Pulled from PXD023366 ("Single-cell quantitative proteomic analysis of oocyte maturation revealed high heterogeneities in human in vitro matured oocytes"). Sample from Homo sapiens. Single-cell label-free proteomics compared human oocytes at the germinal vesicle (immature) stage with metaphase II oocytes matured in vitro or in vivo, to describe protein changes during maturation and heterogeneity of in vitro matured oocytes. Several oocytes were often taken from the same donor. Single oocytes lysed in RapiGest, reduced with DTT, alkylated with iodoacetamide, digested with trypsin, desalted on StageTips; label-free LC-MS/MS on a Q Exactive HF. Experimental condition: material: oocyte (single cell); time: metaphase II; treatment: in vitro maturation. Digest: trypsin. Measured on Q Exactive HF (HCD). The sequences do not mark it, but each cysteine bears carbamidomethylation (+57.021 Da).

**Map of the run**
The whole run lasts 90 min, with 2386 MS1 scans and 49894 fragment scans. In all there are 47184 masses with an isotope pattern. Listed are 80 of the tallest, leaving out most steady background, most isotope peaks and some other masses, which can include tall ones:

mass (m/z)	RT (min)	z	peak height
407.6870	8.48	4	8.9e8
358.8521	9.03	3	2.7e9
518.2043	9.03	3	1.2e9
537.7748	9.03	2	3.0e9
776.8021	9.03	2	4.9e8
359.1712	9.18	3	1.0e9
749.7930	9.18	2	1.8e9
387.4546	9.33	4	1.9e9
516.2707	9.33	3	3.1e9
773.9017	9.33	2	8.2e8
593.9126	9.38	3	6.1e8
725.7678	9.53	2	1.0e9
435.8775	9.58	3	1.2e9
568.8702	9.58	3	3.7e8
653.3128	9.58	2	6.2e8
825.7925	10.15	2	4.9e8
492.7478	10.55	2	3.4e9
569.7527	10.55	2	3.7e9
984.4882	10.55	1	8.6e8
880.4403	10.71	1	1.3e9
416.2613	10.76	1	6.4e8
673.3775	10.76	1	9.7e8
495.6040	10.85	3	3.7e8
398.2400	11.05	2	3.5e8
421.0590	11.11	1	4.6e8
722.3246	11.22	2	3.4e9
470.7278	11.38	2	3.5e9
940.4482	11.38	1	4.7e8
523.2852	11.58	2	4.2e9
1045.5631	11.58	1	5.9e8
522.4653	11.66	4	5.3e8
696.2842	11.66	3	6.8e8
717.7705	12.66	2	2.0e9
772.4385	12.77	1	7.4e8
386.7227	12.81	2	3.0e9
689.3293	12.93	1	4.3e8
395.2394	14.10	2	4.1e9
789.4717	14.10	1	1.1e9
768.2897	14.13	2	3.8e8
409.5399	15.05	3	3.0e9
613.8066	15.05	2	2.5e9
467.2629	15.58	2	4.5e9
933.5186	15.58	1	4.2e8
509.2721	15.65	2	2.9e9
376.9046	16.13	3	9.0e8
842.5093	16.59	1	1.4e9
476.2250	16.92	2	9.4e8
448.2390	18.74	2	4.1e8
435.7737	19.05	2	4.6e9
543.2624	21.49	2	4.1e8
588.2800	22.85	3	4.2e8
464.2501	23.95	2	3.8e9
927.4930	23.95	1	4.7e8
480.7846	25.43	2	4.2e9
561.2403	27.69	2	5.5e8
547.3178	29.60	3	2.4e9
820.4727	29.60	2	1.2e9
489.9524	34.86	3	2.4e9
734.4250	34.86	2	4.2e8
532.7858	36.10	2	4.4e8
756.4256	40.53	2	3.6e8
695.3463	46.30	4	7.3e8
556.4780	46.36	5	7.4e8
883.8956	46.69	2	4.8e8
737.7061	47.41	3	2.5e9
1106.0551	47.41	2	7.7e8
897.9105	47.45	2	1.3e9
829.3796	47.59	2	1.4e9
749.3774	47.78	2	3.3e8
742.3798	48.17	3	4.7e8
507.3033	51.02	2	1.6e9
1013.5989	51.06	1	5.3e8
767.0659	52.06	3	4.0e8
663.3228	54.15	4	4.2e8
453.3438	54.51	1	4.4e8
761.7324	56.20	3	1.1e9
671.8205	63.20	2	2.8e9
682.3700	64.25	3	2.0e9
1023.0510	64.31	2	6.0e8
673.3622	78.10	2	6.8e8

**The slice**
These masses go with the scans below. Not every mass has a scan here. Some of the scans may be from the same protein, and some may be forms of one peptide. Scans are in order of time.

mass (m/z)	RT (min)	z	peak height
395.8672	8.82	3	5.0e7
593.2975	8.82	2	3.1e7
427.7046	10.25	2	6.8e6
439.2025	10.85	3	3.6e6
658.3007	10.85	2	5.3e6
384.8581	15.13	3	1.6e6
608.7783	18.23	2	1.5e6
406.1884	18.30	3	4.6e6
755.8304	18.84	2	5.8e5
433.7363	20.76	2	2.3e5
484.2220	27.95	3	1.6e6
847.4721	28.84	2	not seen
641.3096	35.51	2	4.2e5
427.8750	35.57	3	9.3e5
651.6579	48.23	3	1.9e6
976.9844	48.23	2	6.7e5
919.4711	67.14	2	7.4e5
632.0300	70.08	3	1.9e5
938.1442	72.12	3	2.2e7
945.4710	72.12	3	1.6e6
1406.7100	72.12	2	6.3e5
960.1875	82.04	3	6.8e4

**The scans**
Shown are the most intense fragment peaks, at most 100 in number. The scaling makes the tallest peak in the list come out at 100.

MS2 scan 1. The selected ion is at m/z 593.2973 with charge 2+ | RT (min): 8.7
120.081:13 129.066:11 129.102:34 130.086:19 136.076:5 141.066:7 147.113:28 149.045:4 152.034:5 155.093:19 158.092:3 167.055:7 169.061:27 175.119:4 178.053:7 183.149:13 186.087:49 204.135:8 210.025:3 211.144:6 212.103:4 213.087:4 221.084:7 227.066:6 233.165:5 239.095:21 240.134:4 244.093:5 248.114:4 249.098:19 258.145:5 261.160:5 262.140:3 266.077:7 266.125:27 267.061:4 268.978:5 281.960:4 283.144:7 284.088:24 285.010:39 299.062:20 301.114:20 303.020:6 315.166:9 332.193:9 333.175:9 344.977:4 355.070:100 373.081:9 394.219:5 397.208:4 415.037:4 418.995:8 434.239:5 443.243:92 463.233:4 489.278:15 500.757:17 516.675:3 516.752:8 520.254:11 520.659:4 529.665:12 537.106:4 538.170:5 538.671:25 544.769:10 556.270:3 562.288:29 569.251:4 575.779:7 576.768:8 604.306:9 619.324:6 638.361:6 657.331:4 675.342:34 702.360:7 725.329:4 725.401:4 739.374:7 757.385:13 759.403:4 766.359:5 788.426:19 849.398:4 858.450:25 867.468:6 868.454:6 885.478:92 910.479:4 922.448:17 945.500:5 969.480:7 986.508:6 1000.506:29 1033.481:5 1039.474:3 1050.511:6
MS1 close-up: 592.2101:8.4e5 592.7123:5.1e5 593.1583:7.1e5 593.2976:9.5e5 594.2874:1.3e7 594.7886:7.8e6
Ions assigned:
y1 +K	147.113
y3 +GE	333.175
y4 +R	489.278
y5 +D	604.306
y6 +A	675.342
y7 +L	788.426
y8 +P	885.478
y8^2+	443.243
y9 +D	1000.506
y9^2+	500.757
b2 +GQ	186.087
b3 +D	301.114
b10	1039.474
y1-18	129.102
y1-17	130.086
y2-18	258.145
y3-18	315.166
y6-18	657.331
y8-18	867.468
y8-17	868.454
y8-18^2+	434.239
y10-17^2+	556.270
b2-17	169.061
b3-17	284.088
a2	158.092
internal PL-28	183.149
internal PL	211.144
internal DP	213.087
internal QD	244.093
internal DPLA	397.208
Possible sequences:
- GQDPLADRGEK (prob. 99%)
From: Major vault protein (MVP, Q14764)

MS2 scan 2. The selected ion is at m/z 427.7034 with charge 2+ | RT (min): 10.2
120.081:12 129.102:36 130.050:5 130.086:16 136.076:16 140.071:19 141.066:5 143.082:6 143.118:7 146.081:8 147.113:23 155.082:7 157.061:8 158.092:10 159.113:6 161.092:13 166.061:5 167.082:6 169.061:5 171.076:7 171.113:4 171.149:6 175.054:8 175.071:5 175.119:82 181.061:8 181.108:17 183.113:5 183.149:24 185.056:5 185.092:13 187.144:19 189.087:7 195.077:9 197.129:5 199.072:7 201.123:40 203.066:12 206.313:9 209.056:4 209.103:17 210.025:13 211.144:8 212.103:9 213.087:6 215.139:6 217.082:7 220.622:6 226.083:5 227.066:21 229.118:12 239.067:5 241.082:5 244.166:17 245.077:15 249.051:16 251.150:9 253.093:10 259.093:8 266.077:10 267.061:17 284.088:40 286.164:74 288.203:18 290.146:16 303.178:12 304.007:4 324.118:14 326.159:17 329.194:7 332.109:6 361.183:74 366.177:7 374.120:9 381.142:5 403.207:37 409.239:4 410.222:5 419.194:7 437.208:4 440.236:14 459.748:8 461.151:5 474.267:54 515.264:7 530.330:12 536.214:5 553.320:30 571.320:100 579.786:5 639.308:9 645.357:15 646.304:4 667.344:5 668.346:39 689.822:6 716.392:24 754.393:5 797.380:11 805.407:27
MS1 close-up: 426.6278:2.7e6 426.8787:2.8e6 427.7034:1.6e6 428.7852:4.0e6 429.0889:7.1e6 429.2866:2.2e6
Ions assigned:
y1 +R	175.119
y2 +D	290.146
y3 +A	361.183
y4 +L	474.267
y5 +P	571.320
y5^2+	286.164
y7 +Q(-17.03)D	797.380
b2 +GQ(-17.03)	169.061
b3 +D	284.088
b4 +P	381.142
y1-17	158.092
b3-18	266.077
b3-17	267.061
a2	141.066
precursor-17^2+	419.194
internal Q(-17.03)DP	324.118
Possible sequences:
- GQ(-17.03)DPLADR (prob. 70%)
From: Major vault protein (MVP, Q14764), if the peptide is right

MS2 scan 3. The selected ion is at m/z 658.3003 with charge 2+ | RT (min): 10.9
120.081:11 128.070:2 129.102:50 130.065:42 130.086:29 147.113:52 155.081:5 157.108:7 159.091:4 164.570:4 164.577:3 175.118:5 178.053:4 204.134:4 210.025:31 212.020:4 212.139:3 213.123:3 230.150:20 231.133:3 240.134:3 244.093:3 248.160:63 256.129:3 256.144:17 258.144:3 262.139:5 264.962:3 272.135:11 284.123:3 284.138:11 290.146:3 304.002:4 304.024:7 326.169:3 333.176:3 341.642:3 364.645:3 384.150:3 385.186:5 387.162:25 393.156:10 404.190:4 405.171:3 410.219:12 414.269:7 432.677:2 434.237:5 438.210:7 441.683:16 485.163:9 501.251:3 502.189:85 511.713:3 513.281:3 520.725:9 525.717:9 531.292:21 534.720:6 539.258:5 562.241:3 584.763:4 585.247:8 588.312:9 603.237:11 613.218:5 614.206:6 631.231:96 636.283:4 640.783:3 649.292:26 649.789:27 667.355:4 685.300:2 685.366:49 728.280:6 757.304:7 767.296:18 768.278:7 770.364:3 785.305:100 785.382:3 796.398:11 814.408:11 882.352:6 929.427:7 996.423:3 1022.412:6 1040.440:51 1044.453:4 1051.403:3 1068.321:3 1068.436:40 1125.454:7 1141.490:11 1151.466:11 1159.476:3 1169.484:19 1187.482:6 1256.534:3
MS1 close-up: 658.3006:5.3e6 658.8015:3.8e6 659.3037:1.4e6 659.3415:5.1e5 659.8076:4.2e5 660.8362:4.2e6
Ions assigned:
y1 +K	147.113
y2 +T	248.160
y3 +W	434.237
y4 +P	531.292
y5 +G	588.312
y6 +P	685.366
y7 +E	814.408
y8 +D	929.427
y9 +D	1044.453
b2 +RD	272.135
b3 +D	387.162
b4 +D	502.189
b5 +E	631.231
b6 +P	728.280
b6^2+	364.645
b7 +G	785.305
b7^2+	393.156
b8 +P	882.352
b8^2+	441.683
b9 +W	1068.436
b9^2+	534.720
b10 +T	1169.484
b10^2+	585.247
y1-18	129.102
y1-17	130.086
y2-18	230.150
y2-17	231.133
y4-18	513.281
y6-18	667.355
y7-18	796.398
b4-17	485.163
b5-18	613.218
b5-17	614.206
b7-18	767.296
b7-17	768.278
b7-18^2+	384.150
b8-18^2+	432.677
b9-17	1051.403
b9-18^2+	525.717
b10-18	1151.466
a5	603.237
a9	1040.440
a10	1141.490
precursor-18^2+	649.292
precursor-17^2+	649.789
internal PG	155.081
internal PW-28	256.144
internal EPG	284.123
internal PW	284.138
internal PWT	385.186
internal PGPW	438.210
internal PGPWT	539.258
immonium W	159.091
Possible sequences:
- RDDDEPGPWTK (prob. 99%)
From: E3 ubiquitin-protein ligase UHRF1 (UHRF1, Q96T88)

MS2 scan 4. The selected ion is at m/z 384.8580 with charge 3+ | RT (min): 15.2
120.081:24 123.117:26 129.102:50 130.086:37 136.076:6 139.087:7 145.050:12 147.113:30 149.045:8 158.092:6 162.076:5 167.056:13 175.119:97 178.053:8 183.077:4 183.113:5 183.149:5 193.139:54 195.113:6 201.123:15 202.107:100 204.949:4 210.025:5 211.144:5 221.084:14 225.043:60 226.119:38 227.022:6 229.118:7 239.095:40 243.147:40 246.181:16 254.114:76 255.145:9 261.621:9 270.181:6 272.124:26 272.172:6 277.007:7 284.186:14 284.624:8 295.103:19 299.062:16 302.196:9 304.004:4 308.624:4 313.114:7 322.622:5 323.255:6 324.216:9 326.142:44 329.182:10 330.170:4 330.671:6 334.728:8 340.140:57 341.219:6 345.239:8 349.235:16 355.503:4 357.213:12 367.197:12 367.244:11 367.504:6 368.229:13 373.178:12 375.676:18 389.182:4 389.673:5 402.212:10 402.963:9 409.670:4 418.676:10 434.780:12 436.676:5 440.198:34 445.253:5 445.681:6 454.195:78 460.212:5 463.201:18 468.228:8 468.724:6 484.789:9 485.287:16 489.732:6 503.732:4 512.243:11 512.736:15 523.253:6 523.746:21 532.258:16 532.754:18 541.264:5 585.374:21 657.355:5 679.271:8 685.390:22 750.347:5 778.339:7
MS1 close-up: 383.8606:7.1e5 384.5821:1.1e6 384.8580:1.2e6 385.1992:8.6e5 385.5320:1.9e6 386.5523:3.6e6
Ions assigned:
y1 +K	147.113
y2 +V	246.181
y9^2+	541.264
b6	679.271
b7 +V	778.339
y1-18	129.102
y1-17	130.086
y3-18	357.213
y8-18^2+	468.228
y8-17^2+	468.724
y9-18^2+	532.258
y9-17^2+	532.754
b2-17	183.077
a7	750.347
Possible sequences:
- AQQLAEVEVK with a calcium ion in place of two protons (+37.947 Da); the site is not settled (prob. 40%)
From: Major vault protein (MVP, Q14764), if the peptide is right

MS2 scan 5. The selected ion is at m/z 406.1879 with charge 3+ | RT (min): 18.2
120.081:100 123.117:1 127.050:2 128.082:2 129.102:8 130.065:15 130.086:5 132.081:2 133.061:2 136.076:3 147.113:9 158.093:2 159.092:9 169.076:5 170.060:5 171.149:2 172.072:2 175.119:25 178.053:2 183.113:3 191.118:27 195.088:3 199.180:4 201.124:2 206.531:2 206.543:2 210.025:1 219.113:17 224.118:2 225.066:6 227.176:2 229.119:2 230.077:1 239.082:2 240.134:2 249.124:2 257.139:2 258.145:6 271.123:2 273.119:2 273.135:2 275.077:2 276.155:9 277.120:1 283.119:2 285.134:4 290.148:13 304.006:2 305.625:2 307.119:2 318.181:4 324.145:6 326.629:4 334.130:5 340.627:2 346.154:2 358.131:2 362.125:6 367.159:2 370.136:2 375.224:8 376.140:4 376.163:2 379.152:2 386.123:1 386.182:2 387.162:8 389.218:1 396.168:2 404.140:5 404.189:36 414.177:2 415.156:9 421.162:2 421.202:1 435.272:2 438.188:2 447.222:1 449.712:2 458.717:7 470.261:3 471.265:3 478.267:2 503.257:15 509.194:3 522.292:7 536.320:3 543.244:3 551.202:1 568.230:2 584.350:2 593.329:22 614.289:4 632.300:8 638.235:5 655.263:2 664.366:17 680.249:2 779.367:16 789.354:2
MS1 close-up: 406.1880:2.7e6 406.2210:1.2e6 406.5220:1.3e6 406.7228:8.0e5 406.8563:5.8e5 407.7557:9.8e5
Ions assigned:
y1 +R	175.119
y2 +D	290.148
y3 +N	404.189
y4 +V	503.257
y5 +E	632.300
y6 +F	779.367
y7^2+ +H	458.717
b3 +NWH	438.188
y1-17	158.093
y2-17	273.119
y3-18	386.182
y3-17	387.162
y5-18	614.289
y7-18^2+	449.712
y8-17^2+	543.244
b2-18	283.119
b3-17	421.162
b4-17	568.230
a2	273.135
internal EV-28	201.124
internal EV	229.119
internal ND	230.077
internal FE-28	249.124
internal HF-28	257.139
internal FE	277.120
internal HF	285.134
internal WH	324.145
internal HFE-18	396.168
internal HFE	414.177
immonium F	120.081
immonium W	159.092
Possible sequences:
- NWHFEVNDR (prob. 99%)
From: Major vault protein (MVP, Q14764)

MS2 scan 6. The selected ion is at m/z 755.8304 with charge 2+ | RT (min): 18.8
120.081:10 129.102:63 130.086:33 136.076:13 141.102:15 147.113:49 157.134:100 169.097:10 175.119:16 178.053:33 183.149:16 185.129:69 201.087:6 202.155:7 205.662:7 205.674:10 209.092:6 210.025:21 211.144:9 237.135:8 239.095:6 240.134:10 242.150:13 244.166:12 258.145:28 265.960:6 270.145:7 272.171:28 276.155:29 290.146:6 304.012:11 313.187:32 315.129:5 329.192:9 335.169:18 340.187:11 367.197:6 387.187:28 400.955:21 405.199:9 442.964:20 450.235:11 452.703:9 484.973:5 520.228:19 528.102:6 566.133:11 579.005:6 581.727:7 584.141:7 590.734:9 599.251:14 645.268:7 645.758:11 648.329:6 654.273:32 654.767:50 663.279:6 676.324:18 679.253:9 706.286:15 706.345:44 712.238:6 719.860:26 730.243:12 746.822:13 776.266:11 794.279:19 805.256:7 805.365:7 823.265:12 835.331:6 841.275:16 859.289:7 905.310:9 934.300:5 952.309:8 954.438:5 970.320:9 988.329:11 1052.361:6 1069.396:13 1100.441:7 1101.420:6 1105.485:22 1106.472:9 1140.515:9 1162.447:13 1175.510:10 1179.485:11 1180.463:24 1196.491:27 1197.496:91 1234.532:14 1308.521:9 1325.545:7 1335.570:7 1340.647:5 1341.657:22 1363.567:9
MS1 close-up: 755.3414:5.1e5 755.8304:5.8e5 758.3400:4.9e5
Ions assigned:
y1 +K	147.113
y2 +E	276.155
y3 +E	405.199
y4 +D	520.228
y6 +GE	706.286
y7 +E	835.331
y8 +E(+23.96)	988.329
y9 +L	1101.420
b2 +AL	185.129
b3 +Q	313.187
b6 +PLE(+23.96)	676.324
b7 +E	805.365
y1-18	129.102
y1-17	130.086
y2-18	258.145
y3-18	387.187
y8-18	970.320
y10-18	1180.463
y10-18^2+	590.734
y11-18	1308.521
y11-18^2+	654.767
a2	157.134
a6	648.329
precursor-18^2+	746.822
internal PLE(+23.96)EGE	679.253
Possible sequences:
- ALQPLEEGEDEEK, carrying an aluminium ion in place of three protons (+23.958 Da) at an undetermined site (prob. 90%)
From: Major vault protein (MVP, Q14764)

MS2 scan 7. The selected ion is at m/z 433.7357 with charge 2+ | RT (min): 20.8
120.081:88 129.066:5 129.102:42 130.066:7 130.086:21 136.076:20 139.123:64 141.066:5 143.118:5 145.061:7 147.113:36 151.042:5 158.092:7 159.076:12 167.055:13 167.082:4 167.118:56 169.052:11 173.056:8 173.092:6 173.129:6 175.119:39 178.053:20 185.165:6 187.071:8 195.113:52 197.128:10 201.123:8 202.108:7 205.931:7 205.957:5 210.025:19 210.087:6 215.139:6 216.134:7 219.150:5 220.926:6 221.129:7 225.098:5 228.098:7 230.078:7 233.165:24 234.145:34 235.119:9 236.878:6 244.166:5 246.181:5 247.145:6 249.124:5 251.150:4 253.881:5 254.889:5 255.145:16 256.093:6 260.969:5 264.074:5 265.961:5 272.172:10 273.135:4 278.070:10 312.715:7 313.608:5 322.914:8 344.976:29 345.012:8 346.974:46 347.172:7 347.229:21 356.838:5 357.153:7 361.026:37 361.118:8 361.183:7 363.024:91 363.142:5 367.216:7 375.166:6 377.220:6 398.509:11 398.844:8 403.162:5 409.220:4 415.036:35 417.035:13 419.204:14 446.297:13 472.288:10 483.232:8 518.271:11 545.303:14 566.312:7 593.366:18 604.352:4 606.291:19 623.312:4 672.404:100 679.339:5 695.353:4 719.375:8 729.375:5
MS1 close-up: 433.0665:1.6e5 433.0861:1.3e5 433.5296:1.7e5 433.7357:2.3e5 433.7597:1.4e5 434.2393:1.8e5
Ions assigned:
y1 +K	147.113
y2 +S	234.145
y3 +I	347.229
y4 +V	446.297
y5 +F	593.366
b2 +DG	173.056
y1-18	129.102
y1-17	130.086
y2-18	216.134
y4-17^2+	215.139
y7-18^2+	367.216
b3-18	256.093
b4-18	403.162
a2	145.061
immonium F	120.081
Possible sequences:
- DGTFVISK (prob. 99%)
From: Phosphatidylglycerophosphatase and protein-tyrosine phosphatase 1 (PTPMT1, Q8WUK0)

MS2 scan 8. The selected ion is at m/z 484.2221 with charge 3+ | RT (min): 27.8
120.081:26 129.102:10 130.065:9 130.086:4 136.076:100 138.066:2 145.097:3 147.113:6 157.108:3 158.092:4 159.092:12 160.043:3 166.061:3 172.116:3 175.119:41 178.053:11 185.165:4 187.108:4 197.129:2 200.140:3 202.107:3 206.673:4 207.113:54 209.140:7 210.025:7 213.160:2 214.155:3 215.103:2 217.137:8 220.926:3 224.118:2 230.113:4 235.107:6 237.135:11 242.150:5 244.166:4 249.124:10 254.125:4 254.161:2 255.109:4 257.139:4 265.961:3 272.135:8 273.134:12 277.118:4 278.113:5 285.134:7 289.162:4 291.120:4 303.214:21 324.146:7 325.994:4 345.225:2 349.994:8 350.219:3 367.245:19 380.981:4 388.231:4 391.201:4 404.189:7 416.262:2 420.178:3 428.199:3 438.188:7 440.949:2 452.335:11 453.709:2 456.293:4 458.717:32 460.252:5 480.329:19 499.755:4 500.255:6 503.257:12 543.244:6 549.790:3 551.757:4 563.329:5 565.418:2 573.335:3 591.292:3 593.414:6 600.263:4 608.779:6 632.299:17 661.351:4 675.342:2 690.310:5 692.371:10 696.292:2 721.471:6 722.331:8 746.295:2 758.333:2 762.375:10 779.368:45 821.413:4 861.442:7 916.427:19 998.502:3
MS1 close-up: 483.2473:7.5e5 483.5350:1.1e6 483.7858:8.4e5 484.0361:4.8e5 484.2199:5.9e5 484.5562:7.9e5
Compared with scan 5, the neutral mass is about 234.10 Da heavier. Shared peaks include scan 5's y1, y3, y4, y5, y6 and y7^2+.
Ions assigned:
y1 +R	175.119
y3 +ND	404.189
y4 +V	503.257
y5 +E	632.299
y6 +F	779.368
y7 +H	916.427
y7^2+	458.717
y8^2+ +W	551.757
y9^2+ +N	608.779
y10^2+ +Y	690.310
b2 +AY	235.107
y1-18	157.108
y1-17	158.092
y2-18	272.135
y8-17^2+	543.244
y9-17^2+	600.263
a2	207.113
internal FE-28	249.124
internal HF-28	257.139
internal FE	277.118
internal YN	278.113
internal HF	285.134
internal WH	324.146
internal NWH	438.188
immonium F	120.081
immonium Y	136.076
immonium W	159.092
Possible sequences:
- AYNWHFEVNDR (prob. 99%)
From: Major vault protein (MVP, Q14764)

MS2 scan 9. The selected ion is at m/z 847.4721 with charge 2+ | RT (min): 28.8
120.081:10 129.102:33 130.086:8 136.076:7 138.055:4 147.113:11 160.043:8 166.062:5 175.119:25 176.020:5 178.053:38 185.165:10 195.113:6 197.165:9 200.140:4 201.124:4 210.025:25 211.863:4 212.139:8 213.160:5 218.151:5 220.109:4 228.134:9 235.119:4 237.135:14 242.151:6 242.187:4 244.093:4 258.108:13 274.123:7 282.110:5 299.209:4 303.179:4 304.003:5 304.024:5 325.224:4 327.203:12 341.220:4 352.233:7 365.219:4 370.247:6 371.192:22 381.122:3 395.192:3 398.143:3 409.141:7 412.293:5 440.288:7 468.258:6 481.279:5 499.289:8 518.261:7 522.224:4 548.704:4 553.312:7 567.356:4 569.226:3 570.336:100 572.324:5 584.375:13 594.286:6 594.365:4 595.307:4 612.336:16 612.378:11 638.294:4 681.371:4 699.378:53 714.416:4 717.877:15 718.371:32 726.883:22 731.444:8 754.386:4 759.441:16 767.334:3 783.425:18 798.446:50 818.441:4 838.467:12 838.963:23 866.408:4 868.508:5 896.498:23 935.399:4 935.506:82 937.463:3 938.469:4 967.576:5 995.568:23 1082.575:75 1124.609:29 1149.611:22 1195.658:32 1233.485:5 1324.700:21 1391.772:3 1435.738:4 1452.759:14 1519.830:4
Ions assigned:
y1 +R	175.119
y2 +Q	303.179
y5 +PGL	570.336
y6 +E	699.378
y7 +V	798.446
y8 +H	935.506
y8^2+	468.258
y9 +F	1082.575
y10 +L	1195.658
y11 +E	1324.700
y12 +Q	1452.759
y12^2+	726.883
y13^2+ +I	783.425
b2 +KI	242.187
b3 +Q	370.247
b4 +E	499.289
b5 +L	612.378
b6 +F	759.441
b7 +H	896.498
b8 +V	995.568
b9 +E	1124.609
b12 +PGL	1391.772
b13 +Q	1519.830
y5-17	553.312
y6-18	681.371
y12-17	1435.738
y12-18^2+	717.877
y12-17^2+	718.371
b3-18	352.233
b4-18	481.279
b5-18	594.365
a5	584.375
a6	731.444
a7	868.508
a8	967.576
precursor-18^2+	838.467
precursor-17^2+	838.963
internal HV	237.135
internal IQ	242.151
internal QE	258.108
internal IQE	371.192
internal QELF	518.261
immonium F	120.081
Possible sequences:
- KIQELFHVEPGLQR (prob. 99%)
From: E3 ubiquitin-protein ligase UHRF1 (UHRF1, Q96T88)

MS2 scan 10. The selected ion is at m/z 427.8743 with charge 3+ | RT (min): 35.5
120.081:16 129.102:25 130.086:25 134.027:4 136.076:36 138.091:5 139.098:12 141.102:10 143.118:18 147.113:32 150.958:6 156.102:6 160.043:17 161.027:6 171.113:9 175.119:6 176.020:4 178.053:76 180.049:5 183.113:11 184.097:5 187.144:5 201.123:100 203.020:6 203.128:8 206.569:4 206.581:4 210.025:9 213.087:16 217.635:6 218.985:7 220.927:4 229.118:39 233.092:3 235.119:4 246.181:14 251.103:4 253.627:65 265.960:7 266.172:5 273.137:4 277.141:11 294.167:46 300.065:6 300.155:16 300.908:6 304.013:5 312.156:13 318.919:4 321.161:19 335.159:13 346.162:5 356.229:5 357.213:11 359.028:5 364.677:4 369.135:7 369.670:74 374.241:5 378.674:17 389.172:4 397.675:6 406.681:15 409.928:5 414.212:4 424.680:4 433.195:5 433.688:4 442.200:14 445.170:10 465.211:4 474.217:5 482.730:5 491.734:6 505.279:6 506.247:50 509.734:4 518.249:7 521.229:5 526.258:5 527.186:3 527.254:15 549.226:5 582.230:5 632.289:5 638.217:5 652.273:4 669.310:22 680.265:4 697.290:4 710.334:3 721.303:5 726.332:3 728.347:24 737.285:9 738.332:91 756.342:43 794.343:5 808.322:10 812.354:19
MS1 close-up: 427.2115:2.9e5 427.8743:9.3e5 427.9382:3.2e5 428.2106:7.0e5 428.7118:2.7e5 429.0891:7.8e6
Ions assigned:
y1 +K	147.113
y2 +V	246.181
y3 +Q	374.241
y4 +M	505.279
y7 +GPE(+23.96)	812.354
y7^2+	406.681
y8^2+ +A	442.200
y9^2+ +V	491.734
y10^2+ +A	527.254
b2 +DL	229.118
b3 +A	300.155
y1-18	129.102
y1-17	130.086
y3-18	356.229
y3-17	357.213
y7-18	794.343
y7-18^2+	397.675
y8-18^2+	433.195
y8-17^2+	433.688
y9-18^2+	482.730
y10-18^2+	518.249
a2	201.123
Possible sequences:
- DLAVAGPEMQVK, carrying an aluminium ion in place of three protons (+23.958 Da) at an undetermined site (prob. 90%)
From: Major vault protein (MVP, Q14764)

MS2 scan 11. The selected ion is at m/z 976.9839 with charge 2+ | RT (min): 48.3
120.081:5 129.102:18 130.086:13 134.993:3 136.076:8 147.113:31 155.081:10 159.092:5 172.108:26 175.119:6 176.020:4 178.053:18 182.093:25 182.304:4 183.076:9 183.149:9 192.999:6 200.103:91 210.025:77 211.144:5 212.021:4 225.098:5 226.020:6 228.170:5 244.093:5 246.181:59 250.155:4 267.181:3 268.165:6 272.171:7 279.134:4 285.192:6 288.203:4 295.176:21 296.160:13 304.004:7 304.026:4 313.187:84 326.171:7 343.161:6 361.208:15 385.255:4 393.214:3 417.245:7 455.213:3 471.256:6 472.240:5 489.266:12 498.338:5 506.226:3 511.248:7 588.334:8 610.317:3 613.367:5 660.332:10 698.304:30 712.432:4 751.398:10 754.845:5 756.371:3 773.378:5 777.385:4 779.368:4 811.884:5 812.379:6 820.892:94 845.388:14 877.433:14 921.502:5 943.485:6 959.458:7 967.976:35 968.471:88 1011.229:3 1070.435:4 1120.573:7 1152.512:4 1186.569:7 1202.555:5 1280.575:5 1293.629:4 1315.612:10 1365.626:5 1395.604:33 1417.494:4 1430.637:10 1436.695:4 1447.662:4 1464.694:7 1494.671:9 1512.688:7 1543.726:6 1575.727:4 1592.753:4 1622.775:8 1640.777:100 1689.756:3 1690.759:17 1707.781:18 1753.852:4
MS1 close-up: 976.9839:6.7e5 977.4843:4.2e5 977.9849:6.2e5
Ions assigned:
y1 +K	147.113
y2 +V	246.181
y3 +D	361.208
y4 +Q	489.266
y5 +V	588.334
y6 +Y	751.398
y8 +GI	921.502
y10 +NE(+21.98)	1186.569
y11 +E	1315.612
y12 +D	1430.637
y13 +L	1543.726
y14 +P	1640.777
y14^2+	820.892
y15 +I	1753.852
y15^2+	877.433
b2 +QA	200.103
b3 +I	313.187
b11	1202.555
b12 +Y	1365.626
b13 +V	1464.694
b14 +Q	1592.753
b15 +D	1707.781
y1-18	129.102
y1-17	130.086
y2-18	228.170
y4-18	471.256
y4-17	472.240
y14-18	1622.775
y14-18^2+	811.884
y14-17^2+	812.379
b2-18	182.093
b2-17	183.076
b3-18	295.176
b3-17	296.160
b4-17	393.214
b13-17	1447.662
b14-17	1575.727
b15-18	1689.756
b15-17	1690.759
a2	172.108
a3	285.192
a13	1436.695
precursor-18^2+	967.976
precursor-17^2+	968.471
internal IP-28	183.149
internal IP	211.144
internal EN	244.093
internal PLD	326.171
internal VQD	343.161
internal PLDE	455.213
internal YVQD	506.226
immonium Y	136.076
Possible sequences:
- QAIPLDENEGIYVQDVK and a sodium ion in place of a proton (+21.982 Da), position not fixed by the fragments (prob. 90%)
From: Major vault protein (MVP, Q14764)

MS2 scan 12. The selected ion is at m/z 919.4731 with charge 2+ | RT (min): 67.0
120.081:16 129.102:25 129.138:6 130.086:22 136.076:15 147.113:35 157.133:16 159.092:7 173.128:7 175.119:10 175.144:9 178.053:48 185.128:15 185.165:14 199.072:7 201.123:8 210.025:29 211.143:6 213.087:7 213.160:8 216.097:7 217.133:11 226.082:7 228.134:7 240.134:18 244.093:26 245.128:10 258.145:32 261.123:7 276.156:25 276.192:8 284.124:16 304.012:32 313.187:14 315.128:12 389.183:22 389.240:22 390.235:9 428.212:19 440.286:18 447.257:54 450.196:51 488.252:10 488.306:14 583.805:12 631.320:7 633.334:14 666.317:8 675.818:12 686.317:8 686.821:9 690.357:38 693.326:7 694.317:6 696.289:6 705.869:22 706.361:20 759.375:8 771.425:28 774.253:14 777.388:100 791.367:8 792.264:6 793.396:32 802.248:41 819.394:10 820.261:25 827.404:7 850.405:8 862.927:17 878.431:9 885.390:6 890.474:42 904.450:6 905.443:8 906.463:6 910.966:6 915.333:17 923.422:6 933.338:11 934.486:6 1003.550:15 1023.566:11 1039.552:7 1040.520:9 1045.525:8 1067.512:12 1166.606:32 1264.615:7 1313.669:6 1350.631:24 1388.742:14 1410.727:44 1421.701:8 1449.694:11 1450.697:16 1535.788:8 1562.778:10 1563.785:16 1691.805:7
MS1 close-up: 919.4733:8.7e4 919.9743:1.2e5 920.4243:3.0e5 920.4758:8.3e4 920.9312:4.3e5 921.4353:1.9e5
Ions assigned: nothing assigned
Possible sequences: unassigned

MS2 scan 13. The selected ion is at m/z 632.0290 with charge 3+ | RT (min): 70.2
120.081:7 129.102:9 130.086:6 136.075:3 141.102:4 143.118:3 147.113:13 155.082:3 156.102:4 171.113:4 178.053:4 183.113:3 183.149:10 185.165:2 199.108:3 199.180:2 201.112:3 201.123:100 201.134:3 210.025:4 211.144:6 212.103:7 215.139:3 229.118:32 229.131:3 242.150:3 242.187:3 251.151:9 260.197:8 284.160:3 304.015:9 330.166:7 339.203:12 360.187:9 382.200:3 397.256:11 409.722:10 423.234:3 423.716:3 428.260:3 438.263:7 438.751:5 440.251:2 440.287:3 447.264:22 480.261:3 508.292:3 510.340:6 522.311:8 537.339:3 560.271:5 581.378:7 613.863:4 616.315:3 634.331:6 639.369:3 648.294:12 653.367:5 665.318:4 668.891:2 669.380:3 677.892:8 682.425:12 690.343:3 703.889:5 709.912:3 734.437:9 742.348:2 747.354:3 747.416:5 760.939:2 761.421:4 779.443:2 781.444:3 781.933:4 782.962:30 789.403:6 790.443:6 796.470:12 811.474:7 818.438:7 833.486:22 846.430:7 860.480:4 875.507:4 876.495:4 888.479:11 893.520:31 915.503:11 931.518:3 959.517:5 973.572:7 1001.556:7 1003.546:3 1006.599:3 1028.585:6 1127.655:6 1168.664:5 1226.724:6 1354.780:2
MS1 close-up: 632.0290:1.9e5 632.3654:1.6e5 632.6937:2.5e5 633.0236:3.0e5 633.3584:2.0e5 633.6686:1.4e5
Ions assigned: nothing assigned
Possible sequences: unassigned

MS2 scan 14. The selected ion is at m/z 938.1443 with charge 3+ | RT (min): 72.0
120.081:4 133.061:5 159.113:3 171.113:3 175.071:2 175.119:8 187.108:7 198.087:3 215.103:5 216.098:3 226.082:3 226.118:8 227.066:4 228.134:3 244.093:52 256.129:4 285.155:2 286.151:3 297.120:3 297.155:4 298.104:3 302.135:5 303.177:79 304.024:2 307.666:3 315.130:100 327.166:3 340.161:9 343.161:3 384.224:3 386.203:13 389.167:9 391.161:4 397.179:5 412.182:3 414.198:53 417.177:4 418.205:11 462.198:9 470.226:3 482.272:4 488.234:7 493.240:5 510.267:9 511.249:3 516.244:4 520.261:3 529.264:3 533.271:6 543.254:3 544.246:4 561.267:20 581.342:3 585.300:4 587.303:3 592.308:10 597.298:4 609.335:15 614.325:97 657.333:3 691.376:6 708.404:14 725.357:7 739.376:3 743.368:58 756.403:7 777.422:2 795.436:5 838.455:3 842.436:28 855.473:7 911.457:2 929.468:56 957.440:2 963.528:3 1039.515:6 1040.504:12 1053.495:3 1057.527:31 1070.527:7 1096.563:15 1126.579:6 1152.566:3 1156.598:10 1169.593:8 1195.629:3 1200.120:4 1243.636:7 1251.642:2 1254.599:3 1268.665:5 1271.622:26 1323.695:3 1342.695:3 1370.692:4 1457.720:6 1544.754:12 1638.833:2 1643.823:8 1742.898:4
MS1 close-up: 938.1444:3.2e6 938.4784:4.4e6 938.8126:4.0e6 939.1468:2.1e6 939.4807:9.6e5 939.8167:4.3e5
Ions assigned:
y1 +R	175.119
y2 +Q	303.177
y3 +D	418.205
y5 +PV	614.325
y5^2+	307.666
y6 +E	743.368
y7 +V	842.436
y8 +S	929.468
y9 +Q	1057.527
y9^2+	529.264
y10 +V	1156.598
y11 +D	1271.622
y12 +V	1370.692
y13 +S	1457.720
y14 +S	1544.754
y15 +V	1643.823
y16 +V	1742.898
y21^2+	1126.579
y22^2+ +F	1200.120
b2 +DQ	244.093
b3 +A	315.130
b4 +V	414.198
b5 +F	561.267
b9	957.440
b10 +L	1070.527
b11 +V	1169.593
b12 +V	1268.665
y2-17	286.151
y5-17	597.298
y6-18	725.357
y8-18	911.457
y9-18	1039.515
y9-17	1040.504
y9-18^2+	520.261
y11-17	1254.599
b2-18	226.082
b2-17	227.066
b3-18	297.120
b3-17	298.104
b5-18	543.254
b5-17	544.246
b10-17	1053.495
b11-17	1152.566
b12-17	1251.642
a2	216.098
a4	386.203
a5	533.271
internal VS-28	159.113
internal AV	171.113
internal SS	175.071
internal VS	187.108
internal VD	215.103
internal PQ	226.118
internal VQ	228.134
internal NGL	285.155
internal SVD	302.135
internal PQN	340.161
internal DVQ	343.161
internal NGLV	384.224
internal SSVD	389.167
internal PQNGL	510.267
internal PQNGLV	609.335
immonium F	120.081
Possible sequences:
- DQAVFPQNGLVVSSVDVQSVEPVDQR (prob. 99%)
From: Major vault protein (MVP, Q14764)

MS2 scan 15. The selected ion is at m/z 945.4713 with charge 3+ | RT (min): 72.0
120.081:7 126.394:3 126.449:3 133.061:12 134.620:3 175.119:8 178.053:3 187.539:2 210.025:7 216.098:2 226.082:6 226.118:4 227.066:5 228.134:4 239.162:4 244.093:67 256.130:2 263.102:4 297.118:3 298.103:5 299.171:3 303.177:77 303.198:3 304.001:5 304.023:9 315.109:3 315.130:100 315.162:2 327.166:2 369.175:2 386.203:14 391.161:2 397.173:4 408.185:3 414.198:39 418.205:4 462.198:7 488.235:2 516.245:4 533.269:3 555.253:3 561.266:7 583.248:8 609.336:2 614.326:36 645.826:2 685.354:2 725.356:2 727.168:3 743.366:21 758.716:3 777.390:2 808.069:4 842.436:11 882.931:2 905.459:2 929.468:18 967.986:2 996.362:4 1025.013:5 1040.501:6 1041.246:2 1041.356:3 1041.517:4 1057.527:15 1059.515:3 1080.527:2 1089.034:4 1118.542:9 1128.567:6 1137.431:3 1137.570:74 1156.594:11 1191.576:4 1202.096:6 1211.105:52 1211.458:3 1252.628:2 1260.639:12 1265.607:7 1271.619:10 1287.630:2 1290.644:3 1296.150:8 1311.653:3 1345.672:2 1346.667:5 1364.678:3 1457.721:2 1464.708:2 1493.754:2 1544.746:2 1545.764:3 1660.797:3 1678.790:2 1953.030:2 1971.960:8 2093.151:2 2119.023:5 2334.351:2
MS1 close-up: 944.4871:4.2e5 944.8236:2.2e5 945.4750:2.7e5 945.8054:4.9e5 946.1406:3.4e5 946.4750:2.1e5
Ions assigned: nothing assigned
Possible sequences: unassigned

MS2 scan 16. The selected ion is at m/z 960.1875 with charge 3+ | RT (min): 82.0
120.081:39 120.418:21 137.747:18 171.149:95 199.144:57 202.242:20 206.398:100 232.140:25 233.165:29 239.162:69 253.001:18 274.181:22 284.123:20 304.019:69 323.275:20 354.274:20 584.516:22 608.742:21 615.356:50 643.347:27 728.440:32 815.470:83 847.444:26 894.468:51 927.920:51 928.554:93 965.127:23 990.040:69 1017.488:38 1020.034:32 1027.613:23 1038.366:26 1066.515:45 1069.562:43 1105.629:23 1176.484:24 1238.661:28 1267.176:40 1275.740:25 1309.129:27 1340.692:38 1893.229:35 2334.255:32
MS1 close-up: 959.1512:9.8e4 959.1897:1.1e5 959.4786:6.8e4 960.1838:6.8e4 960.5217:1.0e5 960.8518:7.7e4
Ions assigned:
y6	615.356
y7 +L	728.440
y8 +S	815.470
y9 +L	928.554
y10 +V	1027.613
y12 +FT	1275.740
y23^2+	1238.661
y24^2+ +G	1267.176
y25^2+ +F	1340.692
b2 +VV	199.144
a2	171.149
internal GPE	284.123
immonium F	120.081
Possible sequences:
- VVFGPELVSLGPEEQFTVLSLSAGRPK with a sodium ion in place of a proton (+21.982 Da); the site is not settled (prob. 40%)
From: Major vault protein (MVP, Q14764), if the peptide is right

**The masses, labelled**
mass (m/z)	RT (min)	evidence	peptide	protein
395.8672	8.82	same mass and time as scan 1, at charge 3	GQDPLADRGEK	MVP
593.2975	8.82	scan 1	GQDPLADRGEK	MVP
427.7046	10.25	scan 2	GQ(-17.03)DPLADR (uncertain)	MVP, if the peptide is right
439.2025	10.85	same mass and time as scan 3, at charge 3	RDDDEPGPWTK	UHRF1
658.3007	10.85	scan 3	RDDDEPGPWTK	UHRF1
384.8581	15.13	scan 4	AQQLAEVEVK + a calcium ion in place of two protons (+37.947 Da) (site open) (only a guess)	MVP, if the peptide is right
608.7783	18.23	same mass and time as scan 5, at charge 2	NWHFEVNDR	MVP
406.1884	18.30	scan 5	NWHFEVNDR	MVP
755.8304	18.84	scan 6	ALQPLEEGEDEEK with an aluminium ion in place of three protons (+23.958 Da) (unlocalised)	MVP
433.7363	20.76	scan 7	DGTFVISK	PTPMT1
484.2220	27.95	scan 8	AYNWHFEVNDR	MVP
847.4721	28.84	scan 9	KIQELFHVEPGLQR	UHRF1
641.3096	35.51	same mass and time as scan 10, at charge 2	DLAVAGPEMQVK and an aluminium ion in place of three protons (+23.958 Da), position not fixed by the fragments	MVP
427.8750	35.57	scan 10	DLAVAGPEMQVK and an aluminium ion in place of three protons (+23.958 Da), position not fixed by the fragments	MVP
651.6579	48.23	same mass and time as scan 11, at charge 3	QAIPLDENEGIYVQDVK, carrying a sodium ion in place of a proton (+21.982 Da) at an undetermined site	MVP
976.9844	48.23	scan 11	QAIPLDENEGIYVQDVK plus a sodium ion in place of a proton (+21.982 Da), site not determined	MVP
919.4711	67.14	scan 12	unassigned	-
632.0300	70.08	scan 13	unassigned	-
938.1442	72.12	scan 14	DQAVFPQNGLVVSSVDVQSVEPVDQR	MVP
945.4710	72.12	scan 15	unassigned	-
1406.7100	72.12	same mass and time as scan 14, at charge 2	DQAVFPQNGLVVSSVDVQSVEPVDQR	MVP
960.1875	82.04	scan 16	VVFGPELVSLGPEEQFTVLSLSAGRPK + a sodium ion in place of a proton (+21.982 Da) (site open) (only a guess)	MVP, if the peptide is right

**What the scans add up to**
- Scans 1, 5, 6, 8, 10, 11 and 14: 7 peptides of Major vault protein (MVP, Q14764). These scans cover residues 336-348, 378-394, 430-440, 542-552, 624-649 and 809-820 of its 893 residues. Scans 2, 4 and 16 may belong here too.
- Scans 3 and 9: 2 peptides of E3 ubiquitin-protein ligase UHRF1 (UHRF1, Q96T88). These scans cover residues 31-44 and 582-592 of its 793 residues.